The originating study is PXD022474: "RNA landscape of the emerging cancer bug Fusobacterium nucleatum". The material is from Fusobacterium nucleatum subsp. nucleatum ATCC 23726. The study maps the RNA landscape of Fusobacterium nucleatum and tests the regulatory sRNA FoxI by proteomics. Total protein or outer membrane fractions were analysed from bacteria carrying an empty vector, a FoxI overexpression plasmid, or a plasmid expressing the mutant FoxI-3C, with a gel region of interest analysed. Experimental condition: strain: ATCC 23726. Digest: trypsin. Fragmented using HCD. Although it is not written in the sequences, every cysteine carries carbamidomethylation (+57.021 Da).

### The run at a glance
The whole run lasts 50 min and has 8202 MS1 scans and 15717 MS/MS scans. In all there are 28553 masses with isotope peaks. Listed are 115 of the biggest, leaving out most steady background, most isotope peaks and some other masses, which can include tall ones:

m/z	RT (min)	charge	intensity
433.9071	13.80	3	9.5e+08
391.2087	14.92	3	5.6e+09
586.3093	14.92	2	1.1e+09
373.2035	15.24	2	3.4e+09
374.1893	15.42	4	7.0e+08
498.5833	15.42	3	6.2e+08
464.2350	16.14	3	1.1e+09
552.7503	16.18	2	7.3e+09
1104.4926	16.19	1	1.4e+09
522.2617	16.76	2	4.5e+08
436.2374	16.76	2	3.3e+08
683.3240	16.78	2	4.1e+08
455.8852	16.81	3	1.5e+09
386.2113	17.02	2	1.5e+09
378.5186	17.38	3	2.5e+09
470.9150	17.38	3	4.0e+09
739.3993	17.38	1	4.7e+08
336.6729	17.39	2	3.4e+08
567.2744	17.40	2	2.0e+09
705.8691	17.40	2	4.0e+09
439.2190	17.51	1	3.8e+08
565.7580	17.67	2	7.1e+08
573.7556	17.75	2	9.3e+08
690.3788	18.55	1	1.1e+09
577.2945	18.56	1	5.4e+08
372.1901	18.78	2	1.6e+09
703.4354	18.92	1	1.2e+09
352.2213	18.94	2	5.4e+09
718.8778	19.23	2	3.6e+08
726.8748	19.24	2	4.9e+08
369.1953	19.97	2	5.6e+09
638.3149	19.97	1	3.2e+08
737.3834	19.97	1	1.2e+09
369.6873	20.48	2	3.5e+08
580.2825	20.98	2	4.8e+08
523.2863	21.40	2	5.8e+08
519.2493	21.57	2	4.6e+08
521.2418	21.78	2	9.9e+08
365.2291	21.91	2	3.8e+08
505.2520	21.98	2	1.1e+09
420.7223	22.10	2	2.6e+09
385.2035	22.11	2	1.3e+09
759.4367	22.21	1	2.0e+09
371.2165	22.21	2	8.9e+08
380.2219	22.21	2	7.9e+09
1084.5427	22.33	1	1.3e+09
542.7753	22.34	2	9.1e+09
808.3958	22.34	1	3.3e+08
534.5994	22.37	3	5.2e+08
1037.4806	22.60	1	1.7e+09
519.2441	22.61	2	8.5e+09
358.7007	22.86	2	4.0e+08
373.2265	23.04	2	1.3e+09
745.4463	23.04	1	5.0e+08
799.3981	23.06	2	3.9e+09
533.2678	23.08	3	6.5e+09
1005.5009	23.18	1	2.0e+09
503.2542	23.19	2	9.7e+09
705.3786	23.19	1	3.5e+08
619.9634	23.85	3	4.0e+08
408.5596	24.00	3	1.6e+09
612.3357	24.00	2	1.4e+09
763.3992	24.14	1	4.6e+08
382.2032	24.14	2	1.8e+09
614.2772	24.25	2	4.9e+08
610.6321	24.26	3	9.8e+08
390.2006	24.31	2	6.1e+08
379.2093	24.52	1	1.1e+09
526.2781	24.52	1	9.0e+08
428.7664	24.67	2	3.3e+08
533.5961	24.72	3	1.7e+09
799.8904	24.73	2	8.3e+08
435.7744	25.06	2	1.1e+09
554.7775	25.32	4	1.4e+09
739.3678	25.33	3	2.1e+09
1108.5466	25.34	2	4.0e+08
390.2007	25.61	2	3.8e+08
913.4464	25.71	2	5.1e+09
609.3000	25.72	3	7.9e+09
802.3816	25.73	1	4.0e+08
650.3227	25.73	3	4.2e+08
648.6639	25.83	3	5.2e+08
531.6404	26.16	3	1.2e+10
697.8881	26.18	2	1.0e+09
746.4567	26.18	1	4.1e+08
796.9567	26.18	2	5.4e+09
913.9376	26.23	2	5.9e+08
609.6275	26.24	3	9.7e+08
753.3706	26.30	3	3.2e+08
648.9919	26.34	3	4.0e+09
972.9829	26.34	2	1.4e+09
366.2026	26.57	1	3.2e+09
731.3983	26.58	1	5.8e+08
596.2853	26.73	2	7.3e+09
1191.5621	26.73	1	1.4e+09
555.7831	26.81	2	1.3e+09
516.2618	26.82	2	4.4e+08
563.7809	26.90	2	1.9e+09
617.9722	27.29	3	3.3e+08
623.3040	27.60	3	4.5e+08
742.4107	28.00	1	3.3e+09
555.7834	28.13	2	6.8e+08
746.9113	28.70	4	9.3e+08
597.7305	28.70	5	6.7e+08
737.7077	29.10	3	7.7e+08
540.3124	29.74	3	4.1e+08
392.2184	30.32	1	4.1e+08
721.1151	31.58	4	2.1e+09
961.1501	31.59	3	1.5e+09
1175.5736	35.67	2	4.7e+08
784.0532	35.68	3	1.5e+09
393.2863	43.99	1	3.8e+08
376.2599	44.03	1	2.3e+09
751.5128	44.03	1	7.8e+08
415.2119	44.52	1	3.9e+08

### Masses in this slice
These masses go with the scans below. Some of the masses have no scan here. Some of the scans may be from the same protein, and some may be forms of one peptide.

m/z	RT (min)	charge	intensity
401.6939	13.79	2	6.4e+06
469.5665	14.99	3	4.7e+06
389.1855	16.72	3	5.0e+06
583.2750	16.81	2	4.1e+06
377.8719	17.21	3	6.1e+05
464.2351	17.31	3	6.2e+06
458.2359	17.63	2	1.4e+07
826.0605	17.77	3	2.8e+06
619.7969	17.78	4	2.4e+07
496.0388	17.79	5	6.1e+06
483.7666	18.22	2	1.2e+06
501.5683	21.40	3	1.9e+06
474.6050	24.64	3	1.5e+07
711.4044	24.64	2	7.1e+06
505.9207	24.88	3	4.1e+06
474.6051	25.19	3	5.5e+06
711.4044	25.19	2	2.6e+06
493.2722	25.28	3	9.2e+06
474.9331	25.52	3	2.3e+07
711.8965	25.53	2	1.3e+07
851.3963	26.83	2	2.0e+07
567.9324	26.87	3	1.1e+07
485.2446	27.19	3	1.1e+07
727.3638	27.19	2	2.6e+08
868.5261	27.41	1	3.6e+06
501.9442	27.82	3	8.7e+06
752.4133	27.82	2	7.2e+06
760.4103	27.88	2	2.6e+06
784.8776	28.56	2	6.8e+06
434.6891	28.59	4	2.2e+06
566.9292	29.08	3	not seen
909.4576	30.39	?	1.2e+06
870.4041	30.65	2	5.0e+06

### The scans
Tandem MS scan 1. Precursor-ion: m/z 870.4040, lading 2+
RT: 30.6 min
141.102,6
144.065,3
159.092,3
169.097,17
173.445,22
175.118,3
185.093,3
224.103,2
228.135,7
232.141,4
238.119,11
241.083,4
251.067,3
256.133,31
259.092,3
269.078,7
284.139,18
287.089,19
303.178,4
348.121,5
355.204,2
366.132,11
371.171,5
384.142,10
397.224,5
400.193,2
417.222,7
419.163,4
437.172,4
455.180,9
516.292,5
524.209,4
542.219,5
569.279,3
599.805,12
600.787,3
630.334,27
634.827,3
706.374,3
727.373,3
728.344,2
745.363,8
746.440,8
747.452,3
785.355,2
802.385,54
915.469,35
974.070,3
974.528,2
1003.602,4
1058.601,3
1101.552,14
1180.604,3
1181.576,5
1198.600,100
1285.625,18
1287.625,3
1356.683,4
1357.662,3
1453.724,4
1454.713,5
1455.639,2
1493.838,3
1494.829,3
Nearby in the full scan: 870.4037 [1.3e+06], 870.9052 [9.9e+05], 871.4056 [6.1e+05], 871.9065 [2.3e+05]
Fragment annotation: y1 +R = 175.118, y2 +G = 232.141, y3 +A = 303.178, y4 +N = 417.222, y5 +V = 516.292, y6 +N = 630.334, y7 +D = 745.363, y8 +G = 802.385, y9 +L = 915.469, y10 +W = 1101.552, y11 +P = 1198.600, y11^2+ = 599.805, y12 +S = 1285.625, y13 +A = 1356.683, y14 +P = 1453.724, y14^2+ = 727.373, b2 +[Acetyl]-ED = 287.089, b3 +P = 384.142, b4 +A = 455.180, y4-NH3 = 400.193, y7-NH3 = 728.344, y8-NH3 = 785.355, y11-H2O = 1180.604, y11-NH3 = 1181.576, b2-H2O = 269.078, b3-H2O = 366.132, b4-H2O = 437.172, a1 = 144.065, a2 = 259.092, int(PA-CO) = 141.102, int(PA) = 169.097, int(SP) = 185.093, int(PAS-H2O) = 238.119, int(PAS) = 256.133, int(PW) = 284.139, int(SPW) = 371.171, int(PWL) = 397.224, int(PWLGD) = 569.279, imm(W) = 159.092
Candidate: [Acetyl]-EDPASPWLGDNVNAGR
How sure: 75%
Close rivals: none in contention
From: Major outer membrane protein (HMPREF0397_1003, D5RCR8), if the peptide is right

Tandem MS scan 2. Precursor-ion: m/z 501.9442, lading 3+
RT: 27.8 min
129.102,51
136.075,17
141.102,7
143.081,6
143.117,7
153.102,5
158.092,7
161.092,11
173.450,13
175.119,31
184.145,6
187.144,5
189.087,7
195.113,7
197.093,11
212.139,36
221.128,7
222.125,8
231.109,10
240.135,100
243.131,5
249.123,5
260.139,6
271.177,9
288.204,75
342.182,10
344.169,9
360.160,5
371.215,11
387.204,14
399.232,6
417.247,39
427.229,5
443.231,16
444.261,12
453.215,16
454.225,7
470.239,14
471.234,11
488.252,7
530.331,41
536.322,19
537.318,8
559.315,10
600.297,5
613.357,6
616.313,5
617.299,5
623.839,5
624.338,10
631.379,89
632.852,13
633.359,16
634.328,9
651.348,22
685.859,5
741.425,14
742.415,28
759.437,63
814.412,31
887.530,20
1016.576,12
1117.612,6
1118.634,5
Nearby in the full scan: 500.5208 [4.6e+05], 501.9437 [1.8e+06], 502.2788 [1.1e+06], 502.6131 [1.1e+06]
Fragment annotation: y1 +R = 175.119, y2 +I = 288.204, y3 +E = 417.247, y4 +L = 530.331, y5 +T = 631.379, y6 +Q = 759.437, y7 +K = 887.530, y8 +E = 1016.576, y9^2+ +T = 559.315, y10^2+ +F = 632.852, b2 +[Delta:H(2)C(2)]-VN = 240.135, b3 +F = 387.204, b4 +T = 488.252, b5 +E = 617.299, y1-NH3 = 158.092, y2-NH3 = 271.177, y3-H2O = 399.232, y6-H2O = 741.425, y6-NH3 = 742.415, y6-H2O^2+ = 371.215, y10-H2O^2+ = 623.839, y10-NH3^2+ = 624.338, b2-H2O = 222.125, b4-H2O = 470.239, b10-NH3^2+ = 600.297, a2 = 212.139, int(FT-CO) = 221.128, int(FT) = 249.123
Candidate: [Delta:H(2)C(2)]-VNFTEKQTLEIR
How sure: 90%
Close rivals: none in contention
From: Major outer membrane protein (HMPREF0397_1003, D5RCR8)

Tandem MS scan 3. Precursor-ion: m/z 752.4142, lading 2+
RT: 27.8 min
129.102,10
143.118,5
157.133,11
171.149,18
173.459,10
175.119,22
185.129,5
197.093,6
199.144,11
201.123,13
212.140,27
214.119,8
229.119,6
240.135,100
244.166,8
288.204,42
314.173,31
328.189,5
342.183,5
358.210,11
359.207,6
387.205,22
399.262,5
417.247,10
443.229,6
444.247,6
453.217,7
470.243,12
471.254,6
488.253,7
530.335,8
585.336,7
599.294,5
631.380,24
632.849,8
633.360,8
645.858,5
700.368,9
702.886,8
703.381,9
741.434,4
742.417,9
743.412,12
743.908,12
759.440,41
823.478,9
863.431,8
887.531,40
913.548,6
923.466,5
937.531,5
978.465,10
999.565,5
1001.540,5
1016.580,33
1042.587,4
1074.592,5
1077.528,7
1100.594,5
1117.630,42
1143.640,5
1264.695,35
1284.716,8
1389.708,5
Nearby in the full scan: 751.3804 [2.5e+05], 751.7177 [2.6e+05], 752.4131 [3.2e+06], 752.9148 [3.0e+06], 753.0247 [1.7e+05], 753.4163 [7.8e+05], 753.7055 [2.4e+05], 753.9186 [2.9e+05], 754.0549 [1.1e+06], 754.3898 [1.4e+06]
Same neutral mass as scan 2, in a different charge state and at about the same time. The peaks in common include scan 2's y2, y3, y4, y5, y6, y7, y8 and y10^2+.
Fragment annotation: y1 +R = 175.119, y2 +I = 288.204, y3 +E = 417.247, y4 +L = 530.335, y5 +T = 631.380, y6 +Q = 759.440, y7 +K = 887.531, y8 +E = 1016.580, y9 +T = 1117.630, y10 +F = 1264.695, y10^2+ = 632.849, b2 +[Delta:H(2)C(2)]-VN = 240.135, b3 +F = 387.205, b4 +T = 488.253, y6-H2O = 741.434, y6-NH3 = 742.417, y9-NH3 = 1100.594, b4-H2O = 470.243, a2 = 212.140, a3 = 359.207, parent-H2O^2+ = 743.412, parent-NH3^2+ = 743.908, int(KQT) = 358.210
Candidate: [Delta:H(2)C(2)]-VNFTEKQTLEIR
How sure: 85%
Close rivals: none in contention
From: Major outer membrane protein (HMPREF0397_1003, D5RCR8)

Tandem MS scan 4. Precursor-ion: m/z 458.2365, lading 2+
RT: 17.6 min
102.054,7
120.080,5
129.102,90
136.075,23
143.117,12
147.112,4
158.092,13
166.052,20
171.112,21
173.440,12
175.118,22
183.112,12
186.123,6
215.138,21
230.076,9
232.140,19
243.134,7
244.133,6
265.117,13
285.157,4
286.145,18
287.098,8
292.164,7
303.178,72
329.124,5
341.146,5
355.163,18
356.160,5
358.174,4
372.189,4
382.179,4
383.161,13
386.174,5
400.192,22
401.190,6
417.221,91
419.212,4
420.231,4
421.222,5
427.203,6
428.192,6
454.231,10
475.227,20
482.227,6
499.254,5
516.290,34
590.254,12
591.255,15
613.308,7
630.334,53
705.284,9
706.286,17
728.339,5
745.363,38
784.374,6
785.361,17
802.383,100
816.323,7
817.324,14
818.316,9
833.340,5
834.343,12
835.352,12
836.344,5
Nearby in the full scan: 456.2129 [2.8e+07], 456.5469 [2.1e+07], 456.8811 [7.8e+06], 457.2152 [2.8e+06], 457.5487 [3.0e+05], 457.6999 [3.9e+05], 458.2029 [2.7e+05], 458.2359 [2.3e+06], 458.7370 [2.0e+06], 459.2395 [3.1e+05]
Fragment annotation: y1 +R = 175.118, y2 +G = 232.140, y3 +A = 303.178, y4 +N = 417.221, y5 +V = 516.290, y6 +N = 630.334, y7 +D = 745.363, y8 +G = 802.383, b2 +LG = 171.112, b3 +D = 286.145, b5 +NV = 499.254, y1-NH3 = 158.092, y4-NH3 = 400.192, y6-NH3 = 613.308, y7-NH3 = 728.339, y8-H2O = 784.374, y8-NH3 = 785.361, b4-H2O = 382.179, b4-NH3 = 383.161, b5-NH3 = 482.227, a2 = 143.117, int(DN) = 230.076, int(VNA) = 285.157, int(GDN) = 287.098
Candidate: LGDNVNAGR
How sure: 99%
Close rivals: none in contention
From: Major outer membrane protein (HMPREF0397_1003, D5RCR8)

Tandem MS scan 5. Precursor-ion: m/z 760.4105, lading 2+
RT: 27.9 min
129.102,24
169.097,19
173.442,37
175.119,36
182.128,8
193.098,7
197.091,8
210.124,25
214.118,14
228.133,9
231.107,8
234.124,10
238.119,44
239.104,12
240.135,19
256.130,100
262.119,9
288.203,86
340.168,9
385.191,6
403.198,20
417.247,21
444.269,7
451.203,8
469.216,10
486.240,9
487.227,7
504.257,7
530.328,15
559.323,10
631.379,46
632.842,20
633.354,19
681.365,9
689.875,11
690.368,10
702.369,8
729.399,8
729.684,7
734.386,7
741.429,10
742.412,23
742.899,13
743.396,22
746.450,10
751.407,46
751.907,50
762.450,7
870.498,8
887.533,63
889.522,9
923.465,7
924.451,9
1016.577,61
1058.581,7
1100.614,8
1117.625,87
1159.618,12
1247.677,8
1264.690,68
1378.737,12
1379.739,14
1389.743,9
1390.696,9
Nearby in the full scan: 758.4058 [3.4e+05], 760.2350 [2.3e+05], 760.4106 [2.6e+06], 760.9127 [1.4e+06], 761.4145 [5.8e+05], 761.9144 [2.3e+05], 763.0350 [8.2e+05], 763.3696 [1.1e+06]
Fragment annotation: none made
Candidate: not identified

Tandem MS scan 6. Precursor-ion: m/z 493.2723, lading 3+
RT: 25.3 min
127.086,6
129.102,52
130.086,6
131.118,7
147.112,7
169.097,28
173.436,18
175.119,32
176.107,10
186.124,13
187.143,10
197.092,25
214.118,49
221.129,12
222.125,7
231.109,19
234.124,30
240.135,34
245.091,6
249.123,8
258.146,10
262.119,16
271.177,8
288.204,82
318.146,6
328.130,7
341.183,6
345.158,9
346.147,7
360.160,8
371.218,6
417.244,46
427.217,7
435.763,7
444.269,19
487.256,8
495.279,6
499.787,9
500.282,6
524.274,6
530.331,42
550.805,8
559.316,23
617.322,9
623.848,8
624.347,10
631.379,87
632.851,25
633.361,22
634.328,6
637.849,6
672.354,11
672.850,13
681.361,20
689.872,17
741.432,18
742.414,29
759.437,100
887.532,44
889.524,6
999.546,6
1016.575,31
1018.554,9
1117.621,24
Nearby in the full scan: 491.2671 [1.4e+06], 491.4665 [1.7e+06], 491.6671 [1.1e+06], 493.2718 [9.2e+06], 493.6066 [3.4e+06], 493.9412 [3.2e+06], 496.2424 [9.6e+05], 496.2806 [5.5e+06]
Against scan 2, this peptide measures about 26.02 Da lighter. The peaks in common include that scan's y3, y4, y5, y6, y7, y8, y9^2+ and y10^2+. Moved by the same mass: scan 2's b2 to 214.118.
Fragment annotation: y1 +R = 175.119, y2 +I = 288.204, y3 +E = 417.244, y4 +L = 530.331, y5 +T = 631.379, y6 +Q = 759.437, y7 +K = 887.532, y7^2+ = 444.269, y8 +E = 1016.575, y9 +T = 1117.621, y9^2+ = 559.316, y10^2+ +F = 632.851, y11^2+ +N = 689.872, b2 +VN = 214.118, y2-NH3 = 271.177, y6-H2O = 741.432, y6-NH3 = 742.414, y6-H2O^2+ = 371.218, y8-NH3 = 999.546, y8-H2O^2+ = 499.787, y8-NH3^2+ = 500.282, y9-NH3^2+ = 550.805, y10-H2O^2+ = 623.848, y11-NH3^2+ = 681.361, b2-NH3 = 197.092, a2 = 186.124, int(FT-CO) = 221.129, int(NF-CO) = 234.124, int(EK-H2O) = 240.135, int(FT) = 249.123, int(EK) = 258.146, int(NF) = 262.119, int(TEKQ) = 487.256, y10-H2O^2+ M+1 = 624.347
Candidate: VNFTEKQTLEIR
How sure: 99%
Close rivals: none in contention
From: Major outer membrane protein (HMPREF0397_1003, D5RCR8)

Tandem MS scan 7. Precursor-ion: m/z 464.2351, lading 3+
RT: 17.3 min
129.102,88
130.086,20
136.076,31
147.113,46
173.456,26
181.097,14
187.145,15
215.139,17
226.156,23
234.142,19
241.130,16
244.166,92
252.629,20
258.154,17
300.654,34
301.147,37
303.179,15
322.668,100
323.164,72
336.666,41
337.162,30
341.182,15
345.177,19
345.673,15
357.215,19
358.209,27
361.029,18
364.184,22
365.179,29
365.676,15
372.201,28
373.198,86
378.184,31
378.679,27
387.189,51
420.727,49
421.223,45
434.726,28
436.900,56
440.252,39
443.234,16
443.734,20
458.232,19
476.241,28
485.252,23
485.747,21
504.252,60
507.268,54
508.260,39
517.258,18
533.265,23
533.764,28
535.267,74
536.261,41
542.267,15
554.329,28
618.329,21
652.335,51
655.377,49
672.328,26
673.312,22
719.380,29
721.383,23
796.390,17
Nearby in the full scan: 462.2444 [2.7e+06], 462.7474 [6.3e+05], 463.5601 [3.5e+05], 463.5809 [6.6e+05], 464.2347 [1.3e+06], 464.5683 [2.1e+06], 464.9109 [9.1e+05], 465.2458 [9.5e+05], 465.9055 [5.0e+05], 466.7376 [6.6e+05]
Fragment annotation: y1 +K = 147.113, y2 +P = 244.166, y3 +N = 358.209, y5 +LM[Oxidation] = 618.329, y6 +T = 719.380, b2 +TR = 258.154, b3 +N = 372.201, b4 +Y = 535.267, b5 +H = 672.328, b5^2+ = 336.666, b6^2+ +T = 387.189, b7^2+ +L = 443.734, b8^2+ +M[Oxidation] = 517.258, y1-H2O = 129.102, y1-NH3 = 130.086, y2-H2O = 226.156, y3-NH3 = 341.182, y5-CH4SO = 554.329, y6-CH4SO = 655.377, b2-NH3 = 241.130, b6-H2O^2+ = 378.184, b6-NH3^2+ = 378.679, b7-H2O^2+ = 434.726, a4 = 507.268, parent-H2O^3+ = 458.232, imm(Y) = 136.076
Candidate: TRNYHTLM[Oxidation]NPK
How sure: 99%
Close rivals: none in contention
From: Major outer membrane protein (HMPREF0397_1003, D5RCR8)

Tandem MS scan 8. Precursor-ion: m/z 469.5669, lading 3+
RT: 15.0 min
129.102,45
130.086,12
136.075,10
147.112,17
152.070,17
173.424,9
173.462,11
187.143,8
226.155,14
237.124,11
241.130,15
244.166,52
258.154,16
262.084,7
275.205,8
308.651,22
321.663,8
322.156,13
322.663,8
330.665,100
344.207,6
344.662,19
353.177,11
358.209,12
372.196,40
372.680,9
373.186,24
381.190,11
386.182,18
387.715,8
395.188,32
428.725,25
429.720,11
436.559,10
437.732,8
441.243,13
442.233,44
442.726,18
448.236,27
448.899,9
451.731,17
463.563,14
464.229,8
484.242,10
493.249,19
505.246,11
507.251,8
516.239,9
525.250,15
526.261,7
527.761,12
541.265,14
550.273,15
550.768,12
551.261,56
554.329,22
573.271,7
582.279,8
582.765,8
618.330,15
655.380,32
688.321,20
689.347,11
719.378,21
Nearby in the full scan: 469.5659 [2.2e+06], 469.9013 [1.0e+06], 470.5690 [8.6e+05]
Fragment annotation: none made
Candidate: no reliable match

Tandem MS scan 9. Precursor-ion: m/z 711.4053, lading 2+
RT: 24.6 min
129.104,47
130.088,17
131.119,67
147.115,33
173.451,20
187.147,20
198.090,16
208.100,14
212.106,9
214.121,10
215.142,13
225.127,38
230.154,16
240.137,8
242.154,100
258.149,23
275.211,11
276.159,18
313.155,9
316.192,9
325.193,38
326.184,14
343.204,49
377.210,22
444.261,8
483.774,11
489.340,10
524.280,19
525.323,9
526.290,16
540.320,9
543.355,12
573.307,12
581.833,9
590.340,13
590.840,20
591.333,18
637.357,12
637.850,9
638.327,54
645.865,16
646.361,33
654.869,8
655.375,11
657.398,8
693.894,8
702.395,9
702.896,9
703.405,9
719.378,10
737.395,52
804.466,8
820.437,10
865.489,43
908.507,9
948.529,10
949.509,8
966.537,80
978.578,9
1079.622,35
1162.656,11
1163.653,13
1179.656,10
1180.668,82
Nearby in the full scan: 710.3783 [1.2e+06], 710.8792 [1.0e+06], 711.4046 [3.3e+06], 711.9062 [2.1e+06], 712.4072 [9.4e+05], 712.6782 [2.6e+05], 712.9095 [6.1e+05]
Fragment annotation: y1 +K = 147.115, y2 +E = 276.159, y3 +T = 377.210, y4 +F = 524.280, y5 +N = 638.327, y6 +V = 737.395, y7 +K = 865.489, y8 +T = 966.537, y8^2+ = 483.774, y9 +L = 1079.622, y9^2+ = 540.320, y10 +T = 1180.668, y10^2+ = 590.840, y11^2+ +Q = 654.869, b2 +LQ = 242.154, b3 +T = 343.204, y1-H2O = 129.104, y1-NH3 = 130.088, y2-H2O = 258.149, y6-H2O = 719.378, y8-H2O = 948.529, y8-NH3 = 949.509, y10-H2O = 1162.656, y10-NH3 = 1163.653, y10-H2O^2+ = 581.833, y11-H2O^2+ = 645.865, y11-NH3^2+ = 646.361, b2-NH3 = 225.127, b3-H2O = 325.193, parent-NH3^2+ = 702.896, int(TL-CO) = 187.147, int(VN) = 214.121, int(TL) = 215.142, int(TK) = 230.154, int(TLT) = 316.192, y11^2+ M+1 = 655.375
Candidate: LQTLTKVNFTEK
How sure: 99%
Close rivals: none in contention
From: Major outer membrane protein (HMPREF0397_1003, D5RCR8)

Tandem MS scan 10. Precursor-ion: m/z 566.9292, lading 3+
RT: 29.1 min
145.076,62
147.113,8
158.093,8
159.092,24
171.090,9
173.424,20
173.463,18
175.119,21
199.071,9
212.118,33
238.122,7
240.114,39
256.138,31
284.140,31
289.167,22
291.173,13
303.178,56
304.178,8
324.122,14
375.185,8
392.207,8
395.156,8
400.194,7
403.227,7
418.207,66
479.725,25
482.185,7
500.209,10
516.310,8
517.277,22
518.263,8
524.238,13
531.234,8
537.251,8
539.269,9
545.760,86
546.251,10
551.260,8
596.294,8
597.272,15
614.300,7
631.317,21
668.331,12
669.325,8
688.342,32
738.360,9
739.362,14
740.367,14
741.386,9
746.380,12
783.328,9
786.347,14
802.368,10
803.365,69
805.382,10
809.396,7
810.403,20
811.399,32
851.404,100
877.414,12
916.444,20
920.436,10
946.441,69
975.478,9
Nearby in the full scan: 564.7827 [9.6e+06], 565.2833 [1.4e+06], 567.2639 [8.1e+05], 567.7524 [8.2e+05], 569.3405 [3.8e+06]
Fragment annotation: y1 +R = 175.119, y3 +AG = 303.178, y4 +N[Deamidated] = 418.207, y5 +V = 517.277, y6 +N = 631.317, y8 +GD = 803.365, y9 +L = 916.444, b7 = 783.328, y1-NH3 = 158.093, y4-H2O = 400.194, y6-NH3 = 614.300, y8-NH3 = 786.347, b3-H2O = 324.122, b4-H2O = 395.156, b5-H2O = 482.185, imm(W) = 159.092
Candidate: EDPASPWLGDNVN[Deamidated]AGR
How sure: 90%
Close rivals: none in contention
From: Major outer membrane protein (HMPREF0397_1003, D5RCR8)

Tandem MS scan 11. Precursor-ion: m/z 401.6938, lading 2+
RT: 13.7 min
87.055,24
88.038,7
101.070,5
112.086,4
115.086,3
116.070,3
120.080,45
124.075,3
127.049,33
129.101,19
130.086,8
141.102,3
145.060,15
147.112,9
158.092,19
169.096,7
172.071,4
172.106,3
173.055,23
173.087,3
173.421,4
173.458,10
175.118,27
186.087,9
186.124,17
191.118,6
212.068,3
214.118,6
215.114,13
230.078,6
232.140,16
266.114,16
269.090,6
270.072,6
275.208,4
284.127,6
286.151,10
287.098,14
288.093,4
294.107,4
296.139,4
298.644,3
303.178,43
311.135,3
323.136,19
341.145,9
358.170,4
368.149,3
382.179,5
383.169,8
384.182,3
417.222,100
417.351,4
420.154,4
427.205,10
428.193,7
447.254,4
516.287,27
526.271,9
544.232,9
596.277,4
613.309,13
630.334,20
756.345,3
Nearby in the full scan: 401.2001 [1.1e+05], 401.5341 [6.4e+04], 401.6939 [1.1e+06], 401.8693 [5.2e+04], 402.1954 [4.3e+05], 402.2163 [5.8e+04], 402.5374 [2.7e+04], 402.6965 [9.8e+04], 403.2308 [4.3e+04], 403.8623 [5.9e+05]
Against scan 4, the neutral mass is about 113.09 Da lighter. The peaks in common include scan 4's y1, y2, y3, y4, y5 and y6. Shifted by that mass: that scan's b3 to 173.055 (b2 here).
Fragment annotation: y1 +R = 175.118, y2 +G = 232.140, y3 +A = 303.178, y4 +N = 417.222, y5 +V = 516.287, y6 +N = 630.334, b2 +GD = 173.055, b3 +N = 287.098, y1-NH3 = 158.092, y2-NH3 = 215.114, y3-NH3 = 286.151, y6-NH3 = 613.309, b3-H2O = 269.090, b3-NH3 = 270.072, a2 = 145.060, int(NA) = 186.087, int(NV-CO) = 186.124, int(NV) = 214.118, int(DN) = 230.078, imm(N) = 87.055, imm(D) = 88.038, imm(R-NH3) = 112.086
Candidate: GDNVNAGR
How sure: 99%
Close rivals: none in contention
From: Major outer membrane protein (HMPREF0397_1003, D5RCR8)

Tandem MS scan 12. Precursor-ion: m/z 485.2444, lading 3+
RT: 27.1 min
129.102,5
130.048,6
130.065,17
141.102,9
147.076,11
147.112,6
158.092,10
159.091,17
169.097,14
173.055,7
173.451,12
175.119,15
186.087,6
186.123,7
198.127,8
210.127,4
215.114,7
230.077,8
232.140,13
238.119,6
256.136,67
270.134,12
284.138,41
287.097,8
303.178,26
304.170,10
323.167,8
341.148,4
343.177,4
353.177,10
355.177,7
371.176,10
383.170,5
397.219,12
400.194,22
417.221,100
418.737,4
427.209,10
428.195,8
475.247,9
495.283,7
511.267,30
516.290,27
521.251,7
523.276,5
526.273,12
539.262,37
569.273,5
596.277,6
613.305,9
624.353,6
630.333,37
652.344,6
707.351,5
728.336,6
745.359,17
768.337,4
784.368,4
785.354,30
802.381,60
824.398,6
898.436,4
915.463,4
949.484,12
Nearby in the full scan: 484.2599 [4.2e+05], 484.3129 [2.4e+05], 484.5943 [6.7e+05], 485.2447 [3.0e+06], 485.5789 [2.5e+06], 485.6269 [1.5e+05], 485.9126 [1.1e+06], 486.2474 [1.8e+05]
Against scan 4, the neutral mass is about 538.25 Da heavier. Recurring here: that scan's y1, y2, y3, y4, y5, y6, y7 and y8. Moved by the same mass: that scan's b3 to 824.398 (b8 here).
Fragment annotation: y1 +R = 175.119, y2 +G = 232.140, y3 +A = 303.178, y4 +N = 417.221, y5 +V = 516.290, y6 +N = 630.333, y7 +D = 745.359, y8 +G = 802.381, y9 +L = 915.463, b2 +PA = 169.097, b5 +SPW = 539.262, b6 +L = 652.344, b8 +GD = 824.398, y1-NH3 = 158.092, y2-NH3 = 215.114, y4-NH3 = 400.194, y6-NH3 = 613.305, y7-NH3 = 728.336, y8-H2O = 784.368, y8-NH3 = 785.354, y9-NH3 = 898.436, b3-H2O = 238.119, b5-H2O = 521.251, a2 = 141.102, a5 = 511.267, a6 = 624.353, int(GD) = 173.055, int(NA) = 186.087, int(DN) = 230.077, int(PW) = 284.138, int(GDN) = 287.097, int(PWLGD) = 569.273, imm(W) = 159.091
Candidate: PASPWLGDNVNAGR
How sure: 99%
Close rivals: none in contention
From: Major outer membrane protein (HMPREF0397_1003, D5RCR8)

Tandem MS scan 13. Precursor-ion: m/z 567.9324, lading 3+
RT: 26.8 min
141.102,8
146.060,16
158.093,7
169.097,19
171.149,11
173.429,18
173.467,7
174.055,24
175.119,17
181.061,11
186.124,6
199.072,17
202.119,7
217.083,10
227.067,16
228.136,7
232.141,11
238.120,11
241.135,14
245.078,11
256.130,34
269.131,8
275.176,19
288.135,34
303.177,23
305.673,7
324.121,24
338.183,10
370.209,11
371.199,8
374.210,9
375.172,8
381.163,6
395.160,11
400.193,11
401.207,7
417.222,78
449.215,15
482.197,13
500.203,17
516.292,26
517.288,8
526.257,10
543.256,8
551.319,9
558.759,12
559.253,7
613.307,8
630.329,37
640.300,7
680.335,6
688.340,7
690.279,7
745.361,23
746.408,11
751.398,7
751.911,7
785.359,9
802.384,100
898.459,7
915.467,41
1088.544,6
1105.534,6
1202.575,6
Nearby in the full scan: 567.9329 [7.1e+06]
Relative to scan 12, the neutral mass is about 248.06 Da heavier. Shared peaks include that scan's y2, y3, y4, y5, y6, y7, y8 and y9.
Fragment annotation: y1 +R = 175.119, y2 +G = 232.141, y3 +A = 303.177, y4 +N = 417.222, y5 +V = 516.292, y6 +N = 630.329, y7 +D = 745.361, y8 +G = 802.384, y9 +L = 915.467, y10 +W[Trp->Kynurenin] = 1105.534, b2 +ED = 245.078, b5 +PAS = 500.203, y1-NH3 = 158.093, y4-NH3 = 400.193, y6-NH3 = 613.307, y8-NH3 = 785.359, b2-H2O = 227.067, b3-H2O = 324.121, b4-H2O = 395.160, a2 = 217.083, int(PA-CO) = 141.102, int(PA) = 169.097, int(PAS-H2O) = 238.120, int(PAS) = 256.130, int(PW[Trp->Kynurenin]) = 288.135, int(PASPW[Trp->Kynurenin]) = 543.256
Candidate: EDPASPW[Trp->Kynurenin]LGDNVNAGR
How sure: 90%
Close rivals: none in contention
From: Major outer membrane protein (HMPREF0397_1003, D5RCR8)

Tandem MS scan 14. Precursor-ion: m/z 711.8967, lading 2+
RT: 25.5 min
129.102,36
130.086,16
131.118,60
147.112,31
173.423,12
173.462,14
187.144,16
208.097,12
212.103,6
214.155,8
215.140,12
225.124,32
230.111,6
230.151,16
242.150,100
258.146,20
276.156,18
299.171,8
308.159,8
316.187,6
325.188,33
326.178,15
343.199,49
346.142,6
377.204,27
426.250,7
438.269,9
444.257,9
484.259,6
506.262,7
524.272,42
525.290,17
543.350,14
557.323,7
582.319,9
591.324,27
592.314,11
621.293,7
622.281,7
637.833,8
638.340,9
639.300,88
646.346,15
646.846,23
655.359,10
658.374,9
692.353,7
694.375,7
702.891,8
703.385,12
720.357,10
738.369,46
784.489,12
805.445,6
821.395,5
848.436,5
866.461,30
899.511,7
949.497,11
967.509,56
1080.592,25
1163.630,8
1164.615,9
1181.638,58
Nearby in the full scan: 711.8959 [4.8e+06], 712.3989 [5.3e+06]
Compared with scan 9, this peptide measures about 0.98 Da heavier. Recurring here: scan 9's b2, b3, y1, y2, y3 and y4. Shifted by that mass, divided by the ion's charge: that scan's y5 to 639.300, y6 to 738.369, y7 to 866.461, y8 to 967.509, y8^2+ to 484.259.
Fragment annotation: y1 +K = 147.112, y2 +E = 276.156, y3 +T = 377.204, y4 +F = 524.272, y5 +N[Deamidated] = 639.300, y6 +V = 738.369, y7 +K = 866.461, y8 +T = 967.509, y8^2+ = 484.259, y9 +L = 1080.592, y10 +T = 1181.638, y10^2+ = 591.324, y11^2+ +Q = 655.359, b2 +LQ = 242.150, b3 +T = 343.199, b5 +LT = 557.323, b7 +KV = 784.489, b8 +N[Deamidated] = 899.511, y1-H2O = 129.102, y1-NH3 = 130.086, y2-H2O = 258.146, y4-H2O = 506.262, y5-H2O = 621.293, y6-H2O = 720.357, y8-H2O = 949.497, y10-H2O = 1163.630, y10-NH3 = 1164.615, y10-H2O^2+ = 582.319, y11-H2O^2+ = 646.346, y11-NH3^2+ = 646.846, b2-NH3 = 225.124, b3-H2O = 325.188, b4-H2O = 438.269, a2 = 214.155, parent-H2O^2+ = 702.891, parent-NH3^2+ = 703.385, int(TL-CO) = 187.144, int(TL) = 215.140, int(TK) = 230.151, int(TLT) = 316.187
Candidate: LQTLTKVN[Deamidated]FTEK
How sure: 99%
Close rivals: none in contention
From: Major outer membrane protein (HMPREF0397_1003, D5RCR8)

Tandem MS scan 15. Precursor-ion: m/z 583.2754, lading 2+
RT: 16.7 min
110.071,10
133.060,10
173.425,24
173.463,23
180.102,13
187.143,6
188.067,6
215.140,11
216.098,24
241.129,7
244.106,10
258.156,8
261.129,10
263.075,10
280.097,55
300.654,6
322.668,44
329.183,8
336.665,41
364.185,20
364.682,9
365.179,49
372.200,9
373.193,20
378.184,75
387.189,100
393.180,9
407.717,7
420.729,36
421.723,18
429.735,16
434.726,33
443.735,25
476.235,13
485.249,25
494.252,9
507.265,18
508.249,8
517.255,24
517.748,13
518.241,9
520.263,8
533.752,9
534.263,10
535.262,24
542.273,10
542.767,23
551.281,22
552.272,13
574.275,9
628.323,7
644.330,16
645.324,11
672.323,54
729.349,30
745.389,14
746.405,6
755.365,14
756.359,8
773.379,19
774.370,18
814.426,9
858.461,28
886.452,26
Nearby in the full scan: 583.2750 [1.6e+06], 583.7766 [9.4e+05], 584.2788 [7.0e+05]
Against scan 7, the neutral mass is about 225.15 Da lighter. Recurring here: that scan's b2, b3, b4, b5, b5^2+, b6^2+, b7^2+ and b8^2+. Shifted by that mass: scan 7's y3 to 133.060 (y1 here), y5 to 393.180 (y3 here).
Fragment annotation: y1 +N = 133.060, y2 +M[Oxidation] = 280.097, y3 +L = 393.180, b2 +TR = 258.156, b3 +N = 372.200, b4 +Y = 535.262, b5 +H = 672.323, b5^2+ = 336.665, b6 +T = 773.379, b6^2+ = 387.189, b7 +L = 886.452, b7^2+ = 443.735, b8^2+ +M[Oxidation] = 517.255, y2-CH4SO = 216.098, y2-NH3 = 263.075, y3-CH4SO = 329.183, b2-NH3 = 241.129, b4-NH3 = 518.241, b6-H2O = 755.365, b6-H2O^2+ = 378.184, b7-H2O^2+ = 434.726, b8-H2O^2+ = 508.249, a4 = 507.265, a5 = 644.330, a7 = 858.461, parent-H2O^2+ = 574.275, int(TL-CO) = 187.143, int(TL) = 215.140, int(LM[Oxidation]) = 261.129, imm(H) = 110.071
Candidate: TRNYHTLM[Oxidation]N
How sure: 99%
Close rivals: none in contention
From: Major outer membrane protein (HMPREF0397_1003, D5RCR8)

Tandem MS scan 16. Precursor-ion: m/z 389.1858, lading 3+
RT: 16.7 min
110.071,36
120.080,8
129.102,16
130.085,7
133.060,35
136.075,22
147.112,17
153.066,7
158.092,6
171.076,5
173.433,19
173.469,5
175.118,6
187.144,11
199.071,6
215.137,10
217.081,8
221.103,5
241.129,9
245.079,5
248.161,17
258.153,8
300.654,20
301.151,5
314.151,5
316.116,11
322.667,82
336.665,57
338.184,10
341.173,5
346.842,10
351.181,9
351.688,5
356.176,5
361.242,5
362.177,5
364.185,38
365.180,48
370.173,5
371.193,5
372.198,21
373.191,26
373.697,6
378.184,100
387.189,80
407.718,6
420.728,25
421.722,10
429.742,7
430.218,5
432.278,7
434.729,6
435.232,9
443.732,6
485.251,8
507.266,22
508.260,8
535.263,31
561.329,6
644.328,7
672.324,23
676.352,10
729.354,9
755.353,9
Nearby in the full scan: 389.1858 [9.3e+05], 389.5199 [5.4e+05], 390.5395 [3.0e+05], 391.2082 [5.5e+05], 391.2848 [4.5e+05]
The same neutral mass as scan 15, in a different charge state and at about the same time. Shared peaks include that scan's b2, b3, b4, b5, b5^2+, b6^2+, b7^2+ and y1.
Fragment annotation: y1 +N = 133.060, b2 +TR = 258.153, b3 +N = 372.198, b4 +Y = 535.263, b5 +H = 672.324, b5^2+ = 336.665, b6^2+ +T = 387.189, b7^2+ +L = 443.732, b2-NH3 = 241.129, b6-H2O = 755.353, b6-H2O^2+ = 378.184, b7-H2O^2+ = 434.729, a4 = 507.266, a5 = 644.328, int(TLM[Oxidation]) = 362.177, imm(H) = 110.071, imm(Y) = 136.075
Candidate: TRNYHTLM[Oxidation]N
How sure: 99%
Close rivals: none in contention
From: Major outer membrane protein (HMPREF0397_1003, D5RCR8)

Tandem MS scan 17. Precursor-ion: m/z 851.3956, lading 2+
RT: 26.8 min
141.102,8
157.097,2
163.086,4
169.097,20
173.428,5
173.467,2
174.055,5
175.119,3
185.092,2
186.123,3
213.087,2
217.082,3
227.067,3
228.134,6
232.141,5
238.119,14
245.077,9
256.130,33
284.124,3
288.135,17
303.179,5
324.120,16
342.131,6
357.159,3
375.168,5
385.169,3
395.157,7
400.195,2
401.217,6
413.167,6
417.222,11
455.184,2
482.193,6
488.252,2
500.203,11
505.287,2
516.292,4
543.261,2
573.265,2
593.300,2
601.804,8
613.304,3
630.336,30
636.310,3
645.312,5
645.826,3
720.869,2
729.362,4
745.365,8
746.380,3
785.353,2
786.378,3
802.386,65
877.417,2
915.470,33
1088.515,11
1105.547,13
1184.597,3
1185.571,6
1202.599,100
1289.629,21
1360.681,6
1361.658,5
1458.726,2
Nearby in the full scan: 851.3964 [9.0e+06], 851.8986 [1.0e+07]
The same neutral mass as scan 13, in a different charge state and at about the same time. The peaks in common include that scan's y3, y4, y5, y6, y7, y8, y9 and y10.
Fragment annotation: y1 +R = 175.119, y2 +G = 232.141, y3 +A = 303.179, y4 +N = 417.222, y5 +V = 516.292, y6 +N = 630.336, y7 +D = 745.365, y8 +G = 802.386, y9 +L = 915.470, y10 +W[Trp->Kynurenin] = 1105.547, y11 +P = 1202.599, y11^2+ = 601.804, y12 +S = 1289.629, y12^2+ = 645.312, y13 +A = 1360.681, y14^2+ +P = 729.362, b2 +ED = 245.077, b3 +P = 342.131, b4 +A = 413.167, b5 +S = 500.203, y4-NH3 = 400.195, y6-NH3 = 613.304, y8-NH3 = 785.353, y10-NH3 = 1088.515, y11-H2O = 1184.597, y11-NH3 = 1185.571, y12-H2O^2+ = 636.310, b2-H2O = 227.067, b3-H2O = 324.120, b4-H2O = 395.157, b5-H2O = 482.193, a2 = 217.082, int(PA-CO) = 141.102, int(SP-CO) = 157.097, int(PA) = 169.097, int(SP) = 185.092, int(DP) = 213.087, int(PAS-H2O) = 238.119, int(PAS) = 256.130, int(DPA) = 284.124, int(PW[Trp->Kynurenin]) = 288.135, int(SPW[Trp->Kynurenin]-H2O) = 357.159, int(SPW[Trp->Kynurenin]) = 375.168, int(SPW[Trp->Kynurenin]L) = 488.252, int(PASPW[Trp->Kynurenin]) = 543.261
Candidate: EDPASPW[Trp->Kynurenin]LGDNVNAGR
How sure: 90%
Close rivals: none in contention
From: Major outer membrane protein (HMPREF0397_1003, D5RCR8)

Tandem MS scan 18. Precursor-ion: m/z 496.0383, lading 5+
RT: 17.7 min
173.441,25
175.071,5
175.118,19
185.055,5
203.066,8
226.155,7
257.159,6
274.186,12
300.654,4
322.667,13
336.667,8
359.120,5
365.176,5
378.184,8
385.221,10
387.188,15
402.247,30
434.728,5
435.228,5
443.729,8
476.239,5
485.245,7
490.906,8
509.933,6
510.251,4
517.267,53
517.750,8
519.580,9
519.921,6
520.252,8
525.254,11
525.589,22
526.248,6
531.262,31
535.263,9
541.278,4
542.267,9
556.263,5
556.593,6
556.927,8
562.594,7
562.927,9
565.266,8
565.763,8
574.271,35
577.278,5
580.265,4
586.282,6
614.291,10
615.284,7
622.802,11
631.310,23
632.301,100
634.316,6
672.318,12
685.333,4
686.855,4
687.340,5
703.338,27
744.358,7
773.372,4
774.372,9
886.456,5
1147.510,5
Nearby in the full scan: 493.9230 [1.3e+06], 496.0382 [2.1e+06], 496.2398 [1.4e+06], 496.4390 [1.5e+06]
Relative to scan 7, the neutral mass is about 1085.47 Da heavier. Shared peaks include that scan's b4, b5, b5^2+, b6^2+ and b7^2+.
Fragment annotation: y1 +R = 175.118, y2 +V = 274.186, y3 +Q = 402.247, y4 +D = 517.267, y5 +D = 632.301, y6 +A = 703.338, y7 +A = 774.372, b4 = 535.263, b5 +H = 672.318, b5^2+ = 336.667, b6 +T = 773.372, b6^2+ = 387.188, b7 +L = 886.456, b7^2+ = 443.729, b9 +M[Oxidation]N = 1147.510, b9^2+ = 574.271, b10^2+ +P = 622.802, b11^2+ +K = 686.855, b12^2+ +D = 744.358, b13^3+ +S = 525.589, y2-NH3 = 257.159, y3-NH3 = 385.221, y5-H2O = 614.291, y5-NH3 = 615.284, y6-H2O = 685.333, b6-H2O^2+ = 378.184, b7-H2O^2+ = 434.728, b9-H2O^2+ = 565.266, b9-NH3^2+ = 565.763, int(DS-CO) = 175.071, int(DS-H2O) = 185.055, int(DS) = 203.066, int(PK) = 226.155, int(DDQ) = 359.120, b7-H2O^2+ M+1 = 435.228
Candidate: TRNYHTLM[Oxidation]NPKDSQAADDQVR
How sure: 99%
Close rivals: none in contention
From: Major outer membrane protein (HMPREF0397_1003, D5RCR8)

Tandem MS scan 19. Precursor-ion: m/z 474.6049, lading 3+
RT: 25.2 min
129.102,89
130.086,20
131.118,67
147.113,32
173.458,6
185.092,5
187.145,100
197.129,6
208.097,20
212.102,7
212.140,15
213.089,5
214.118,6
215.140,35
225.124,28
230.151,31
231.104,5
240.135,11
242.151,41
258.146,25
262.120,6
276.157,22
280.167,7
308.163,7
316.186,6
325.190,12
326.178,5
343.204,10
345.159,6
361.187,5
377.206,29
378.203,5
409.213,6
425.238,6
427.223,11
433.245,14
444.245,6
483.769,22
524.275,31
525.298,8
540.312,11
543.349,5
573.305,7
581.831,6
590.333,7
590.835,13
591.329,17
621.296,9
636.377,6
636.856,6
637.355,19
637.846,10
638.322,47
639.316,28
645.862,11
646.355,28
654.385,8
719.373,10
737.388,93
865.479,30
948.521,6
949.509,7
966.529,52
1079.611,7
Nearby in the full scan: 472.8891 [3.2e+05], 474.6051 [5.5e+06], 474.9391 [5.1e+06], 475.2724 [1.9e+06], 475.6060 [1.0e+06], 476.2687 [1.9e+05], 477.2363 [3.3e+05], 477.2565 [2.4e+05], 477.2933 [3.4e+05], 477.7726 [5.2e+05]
Same neutral mass as scan 9, in a different charge state. Recurring here: that scan's y5, y6, y7, y8, y8^2+, y9, y9^2+ and y10^2+.
Fragment annotation: y1 +K = 147.113, y2 +E = 276.157, y3 +T = 377.206, y4 +F = 524.275, y5 +N = 638.322, y6 +V = 737.388, y7 +K = 865.479, y7^2+ = 433.245, y8 +T = 966.529, y8^2+ = 483.769, y9 +L = 1079.611, y9^2+ = 540.312, y10^2+ +T = 590.835, b2 +LQ = 242.151, y1-H2O = 129.102, y1-NH3 = 130.086, y2-H2O = 258.146, y5-NH3 = 621.296, y6-H2O = 719.373, y8-H2O = 948.521, y8-NH3 = 949.509, y10-H2O^2+ = 581.831, y11-H2O^2+ = 645.862, y11-NH3^2+ = 646.355, b2-NH3 = 225.124, b3-H2O = 325.190, int(TL-CO) = 187.145, int(TL-H2O) = 197.129, int(TK-H2O) = 212.140, int(VN) = 214.118, int(TL) = 215.140, int(TK) = 230.151, int(NF) = 262.120, int(TLT) = 316.186, int(VNF) = 361.187, int(QTLT) = 444.245
Candidate: LQTLTKVNFTEK
How sure: 99%
Close rivals: none in contention
From: Major outer membrane protein (HMPREF0397_1003, D5RCR8)

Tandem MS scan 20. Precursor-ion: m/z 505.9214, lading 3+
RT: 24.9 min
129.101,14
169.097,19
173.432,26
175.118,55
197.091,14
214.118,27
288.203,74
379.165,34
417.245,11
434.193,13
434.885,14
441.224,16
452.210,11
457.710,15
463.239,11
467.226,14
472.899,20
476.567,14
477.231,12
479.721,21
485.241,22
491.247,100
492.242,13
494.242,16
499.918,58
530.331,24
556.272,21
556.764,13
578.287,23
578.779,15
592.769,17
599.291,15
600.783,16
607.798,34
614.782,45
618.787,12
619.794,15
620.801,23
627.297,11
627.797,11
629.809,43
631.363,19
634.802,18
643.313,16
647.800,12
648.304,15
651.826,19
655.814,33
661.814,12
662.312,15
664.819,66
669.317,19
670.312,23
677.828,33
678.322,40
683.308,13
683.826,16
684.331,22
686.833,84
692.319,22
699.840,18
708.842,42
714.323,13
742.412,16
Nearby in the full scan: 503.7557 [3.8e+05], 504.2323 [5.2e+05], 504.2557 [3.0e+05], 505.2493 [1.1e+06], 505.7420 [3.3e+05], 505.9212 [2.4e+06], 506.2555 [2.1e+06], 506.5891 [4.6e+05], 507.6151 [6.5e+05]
Against scan 6, this peptide measures about 37.95 Da heavier. Shared peaks include that scan's b2, y1, y2, y3 and y4. Shifted by that mass, divided by the ion's charge: that scan's y9^2+ to 578.287, y10^2+ to 651.826, y11^2+ to 708.842.
Fragment annotation: y1 +R = 175.118, y2 +I = 288.203, y3 +E = 417.245, y4 +L = 530.331, y9^2+ = 578.287, y10^2+ +F = 651.826, y10^3+ = 434.885, y11^2+ +N = 708.842, y11^3+ = 472.899, b2 +VN = 214.118, b6^2+ = 379.165, b10^2+ = 614.782, y6-NH3 = 742.412, y10-NH3^2+ = 643.313, y11-H2O^2+ = 699.840, b2-NH3 = 197.091, b7-H2O^2+ = 434.193, b11-H2O^2+ = 662.312, parent-H2O^3+ = 499.918
Candidate: VNFTEKQTLEIR with a calcium ion in place of two protons (+37.947 Da) (unlocalised)
How sure: 90%
Close rivals: none in contention
From: Major outer membrane protein (HMPREF0397_1003, D5RCR8)

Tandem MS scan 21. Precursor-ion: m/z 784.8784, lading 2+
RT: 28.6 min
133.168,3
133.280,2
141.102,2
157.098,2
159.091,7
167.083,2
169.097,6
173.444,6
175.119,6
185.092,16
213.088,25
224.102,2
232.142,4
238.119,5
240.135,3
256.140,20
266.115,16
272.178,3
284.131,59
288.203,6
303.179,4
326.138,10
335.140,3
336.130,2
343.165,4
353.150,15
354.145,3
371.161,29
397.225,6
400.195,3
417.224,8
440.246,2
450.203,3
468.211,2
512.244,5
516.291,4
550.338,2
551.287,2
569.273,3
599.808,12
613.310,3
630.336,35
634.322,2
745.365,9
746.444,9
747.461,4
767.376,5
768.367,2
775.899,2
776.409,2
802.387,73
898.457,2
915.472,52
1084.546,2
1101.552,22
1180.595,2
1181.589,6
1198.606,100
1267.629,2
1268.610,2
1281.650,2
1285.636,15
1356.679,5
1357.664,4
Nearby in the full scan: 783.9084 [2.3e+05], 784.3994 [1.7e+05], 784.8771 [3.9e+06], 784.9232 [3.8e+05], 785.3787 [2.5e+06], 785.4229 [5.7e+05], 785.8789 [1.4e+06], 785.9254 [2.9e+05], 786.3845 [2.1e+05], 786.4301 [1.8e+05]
Compared with scan 12, this peptide measures about 115.03 Da heavier. Shared peaks include that scan's y2, y3, y4, y5, y6, y7, y8 and y9. Moved by the same mass: that scan's b2 to 284.131 (b3 here), b6 to 767.376 (b7 here).
Fragment annotation: y1 +R = 175.119, y2 +G = 232.142, y3 +A = 303.179, y4 +N = 417.224, y5 +V = 516.291, y6 +N = 630.336, y7 +D = 745.365, y8 +G = 802.387, y9 +L = 915.472, y10 +W = 1101.552, y10^2+ = 551.287, y11 +P = 1198.606, y11^2+ = 599.808, y12 +S = 1285.636, y13 +A = 1356.679, b2 +DP = 213.088, b3 +A = 284.131, b4 +S = 371.161, b5 +P = 468.211, b7 +WL = 767.376, y4-NH3 = 400.195, y6-NH3 = 613.310, y9-NH3 = 898.457, y11-H2O = 1180.595, y11-NH3 = 1181.589, y12-H2O = 1267.629, y12-NH3 = 1268.610, y12-H2O^2+ = 634.322, b3-H2O = 266.115, b4-H2O = 353.150, b5-H2O = 450.203, a2 = 185.092, a4 = 343.165, int(PA-CO) = 141.102, int(PA) = 169.097, int(PWL) = 397.225, int(PWLGD) = 569.273, imm(W) = 159.091
Candidate: DPASPWLGDNVNAGR
How sure: 99%
Close rivals: none in contention
From: Major outer membrane protein (HMPREF0397_1003, D5RCR8)

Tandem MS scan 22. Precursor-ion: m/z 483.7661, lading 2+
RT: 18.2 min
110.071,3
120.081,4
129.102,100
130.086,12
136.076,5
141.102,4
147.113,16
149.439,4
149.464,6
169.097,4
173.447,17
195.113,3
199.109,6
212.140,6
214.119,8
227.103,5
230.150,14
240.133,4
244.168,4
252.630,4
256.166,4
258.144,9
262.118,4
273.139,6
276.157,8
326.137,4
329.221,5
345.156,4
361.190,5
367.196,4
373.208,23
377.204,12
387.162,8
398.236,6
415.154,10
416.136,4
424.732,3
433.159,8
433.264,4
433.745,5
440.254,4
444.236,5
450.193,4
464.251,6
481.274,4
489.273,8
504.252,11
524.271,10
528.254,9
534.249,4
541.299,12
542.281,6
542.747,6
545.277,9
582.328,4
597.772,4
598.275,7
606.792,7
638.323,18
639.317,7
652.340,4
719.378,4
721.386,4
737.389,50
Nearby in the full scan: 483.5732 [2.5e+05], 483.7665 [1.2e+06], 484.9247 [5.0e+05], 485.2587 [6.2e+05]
Compared with scan 19, the neutral mass is about 455.28 Da lighter. Recurring here: scan 19's y1, y2, y3, y4, y5 and y6.
Fragment annotation: y1 +K = 147.113, y2 +E = 276.157, y3 +T = 377.204, y4 +F = 524.271, y5 +N = 638.323, y6 +V = 737.389, b2 +TK = 230.150, b3 +V = 329.221, y1-H2O = 129.102, y1-NH3 = 130.086, y2-H2O = 258.144, y6-H2O = 719.378, y7-NH3^2+ = 424.732, b2-H2O = 212.140, int(VNF) = 361.190, imm(F) = 120.081
Candidate: TKVNFTEK
How sure: 99%
Close rivals: none in contention
From: Major outer membrane protein (HMPREF0397_1003, D5RCR8)

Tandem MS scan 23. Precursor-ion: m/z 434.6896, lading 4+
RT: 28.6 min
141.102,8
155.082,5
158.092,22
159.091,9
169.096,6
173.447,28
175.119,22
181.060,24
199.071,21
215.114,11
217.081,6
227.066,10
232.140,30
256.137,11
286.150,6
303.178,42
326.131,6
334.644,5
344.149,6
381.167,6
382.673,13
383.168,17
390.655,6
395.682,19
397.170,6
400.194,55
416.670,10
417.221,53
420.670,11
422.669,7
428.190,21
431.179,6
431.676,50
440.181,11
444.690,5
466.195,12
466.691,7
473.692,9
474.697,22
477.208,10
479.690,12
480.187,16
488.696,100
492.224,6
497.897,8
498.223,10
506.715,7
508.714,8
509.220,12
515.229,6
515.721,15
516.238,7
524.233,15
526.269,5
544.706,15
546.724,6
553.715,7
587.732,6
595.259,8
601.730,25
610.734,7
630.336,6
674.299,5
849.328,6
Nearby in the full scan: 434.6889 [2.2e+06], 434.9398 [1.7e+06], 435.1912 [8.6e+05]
Fragment annotation: y1 +R = 175.119, y2 +G = 232.140, y3 +A = 303.178, y4 +N = 417.221, y6 +NV = 630.336, y8^2+ +GD[Cation:Ca] = 420.670, y9^2+ +L = 477.208, y1-NH3 = 158.092, y2-NH3 = 215.114, y3-NH3 = 286.150, y4-NH3 = 400.194, b2-H2O = 227.066, a2 = 217.081, imm(W) = 159.091
Candidate: EDPASPWLGDNVNAGR with a calcium ion in place of two protons (+37.947 Da); the site is not settled
How sure: 40%
Close rivals: none in contention
From: Major outer membrane protein (HMPREF0397_1003, D5RCR8), if the peptide is right

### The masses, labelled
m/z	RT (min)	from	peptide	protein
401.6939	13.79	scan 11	GDNVNAGR	Major outer membrane protein (D5RCR8)
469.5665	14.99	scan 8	unknown	-
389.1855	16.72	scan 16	TRNYHTLM[Oxidation]N	Major outer membrane protein (D5RCR8)
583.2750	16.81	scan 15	TRNYHTLM[Oxidation]N	Major outer membrane protein (D5RCR8)
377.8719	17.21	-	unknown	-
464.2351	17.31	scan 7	TRNYHTLM[Oxidation]NPK	Major outer membrane protein (D5RCR8)
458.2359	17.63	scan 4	LGDNVNAGR	Major outer membrane protein (D5RCR8)
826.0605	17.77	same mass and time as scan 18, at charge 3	TRNYHTLM[Oxidation]NPKDSQAADDQVR	Major outer membrane protein (D5RCR8)
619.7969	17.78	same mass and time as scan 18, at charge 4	TRNYHTLM[Oxidation]NPKDSQAADDQVR	Major outer membrane protein (D5RCR8)
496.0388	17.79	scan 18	TRNYHTLM[Oxidation]NPKDSQAADDQVR	Major outer membrane protein (D5RCR8)
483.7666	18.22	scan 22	TKVNFTEK	Major outer membrane protein (D5RCR8)
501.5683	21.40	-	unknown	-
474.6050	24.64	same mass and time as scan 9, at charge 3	LQTLTKVNFTEK	Major outer membrane protein (D5RCR8)
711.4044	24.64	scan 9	LQTLTKVNFTEK	Major outer membrane protein (D5RCR8)
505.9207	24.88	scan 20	VNFTEKQTLEIR and a calcium ion in place of two protons (+37.947 Da), position not fixed by the fragments	Major outer membrane protein (D5RCR8)
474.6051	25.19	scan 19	LQTLTKVNFTEK	Major outer membrane protein (D5RCR8)
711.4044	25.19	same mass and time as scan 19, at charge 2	LQTLTKVNFTEK	Major outer membrane protein (D5RCR8)
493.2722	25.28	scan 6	VNFTEKQTLEIR	Major outer membrane protein (D5RCR8)
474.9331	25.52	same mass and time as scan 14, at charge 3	LQTLTKVN[Deamidated]FTEK	Major outer membrane protein (D5RCR8)
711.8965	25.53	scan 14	LQTLTKVN[Deamidated]FTEK	Major outer membrane protein (D5RCR8)
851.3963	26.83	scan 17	EDPASPW[Trp->Kynurenin]LGDNVNAGR	Major outer membrane protein (D5RCR8)
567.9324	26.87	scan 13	EDPASPW[Trp->Kynurenin]LGDNVNAGR	Major outer membrane protein (D5RCR8)
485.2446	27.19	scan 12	PASPWLGDNVNAGR	Major outer membrane protein (D5RCR8)
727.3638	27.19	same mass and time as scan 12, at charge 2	PASPWLGDNVNAGR	Major outer membrane protein (D5RCR8)
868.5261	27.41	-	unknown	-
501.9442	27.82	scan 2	[Delta:H(2)C(2)]-VNFTEKQTLEIR	Major outer membrane protein (D5RCR8)
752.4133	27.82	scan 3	[Delta:H(2)C(2)]-VNFTEKQTLEIR	Major outer membrane protein (D5RCR8)
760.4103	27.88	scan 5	unknown	-
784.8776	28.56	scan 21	DPASPWLGDNVNAGR	Major outer membrane protein (D5RCR8)
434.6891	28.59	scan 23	EDPASPWLGDNVNAGR with a calcium ion in place of two protons (+37.947 Da) (unlocalised) (only a guess)	Major outer membrane protein (D5RCR8), if the peptide is right
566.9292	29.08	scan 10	EDPASPWLGDNVN[Deamidated]AGR	Major outer membrane protein (D5RCR8)
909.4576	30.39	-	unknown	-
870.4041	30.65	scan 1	[Acetyl]-EDPASPWLGDNVNAGR (uncertain)	Major outer membrane protein (D5RCR8), if the peptide is right

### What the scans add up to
- Scans 2, 3, 4, 6, 7, 9, 10, 11, 12, 13, 14, 15, 16, 17, 18, 19, 20, 21 and 22: 11 peptides of Major outer membrane protein (HMPREF0397_1003, D5RCR8). These scans cover residues 78-132 of its 368 residues. Scans 1 and 23 may belong here too.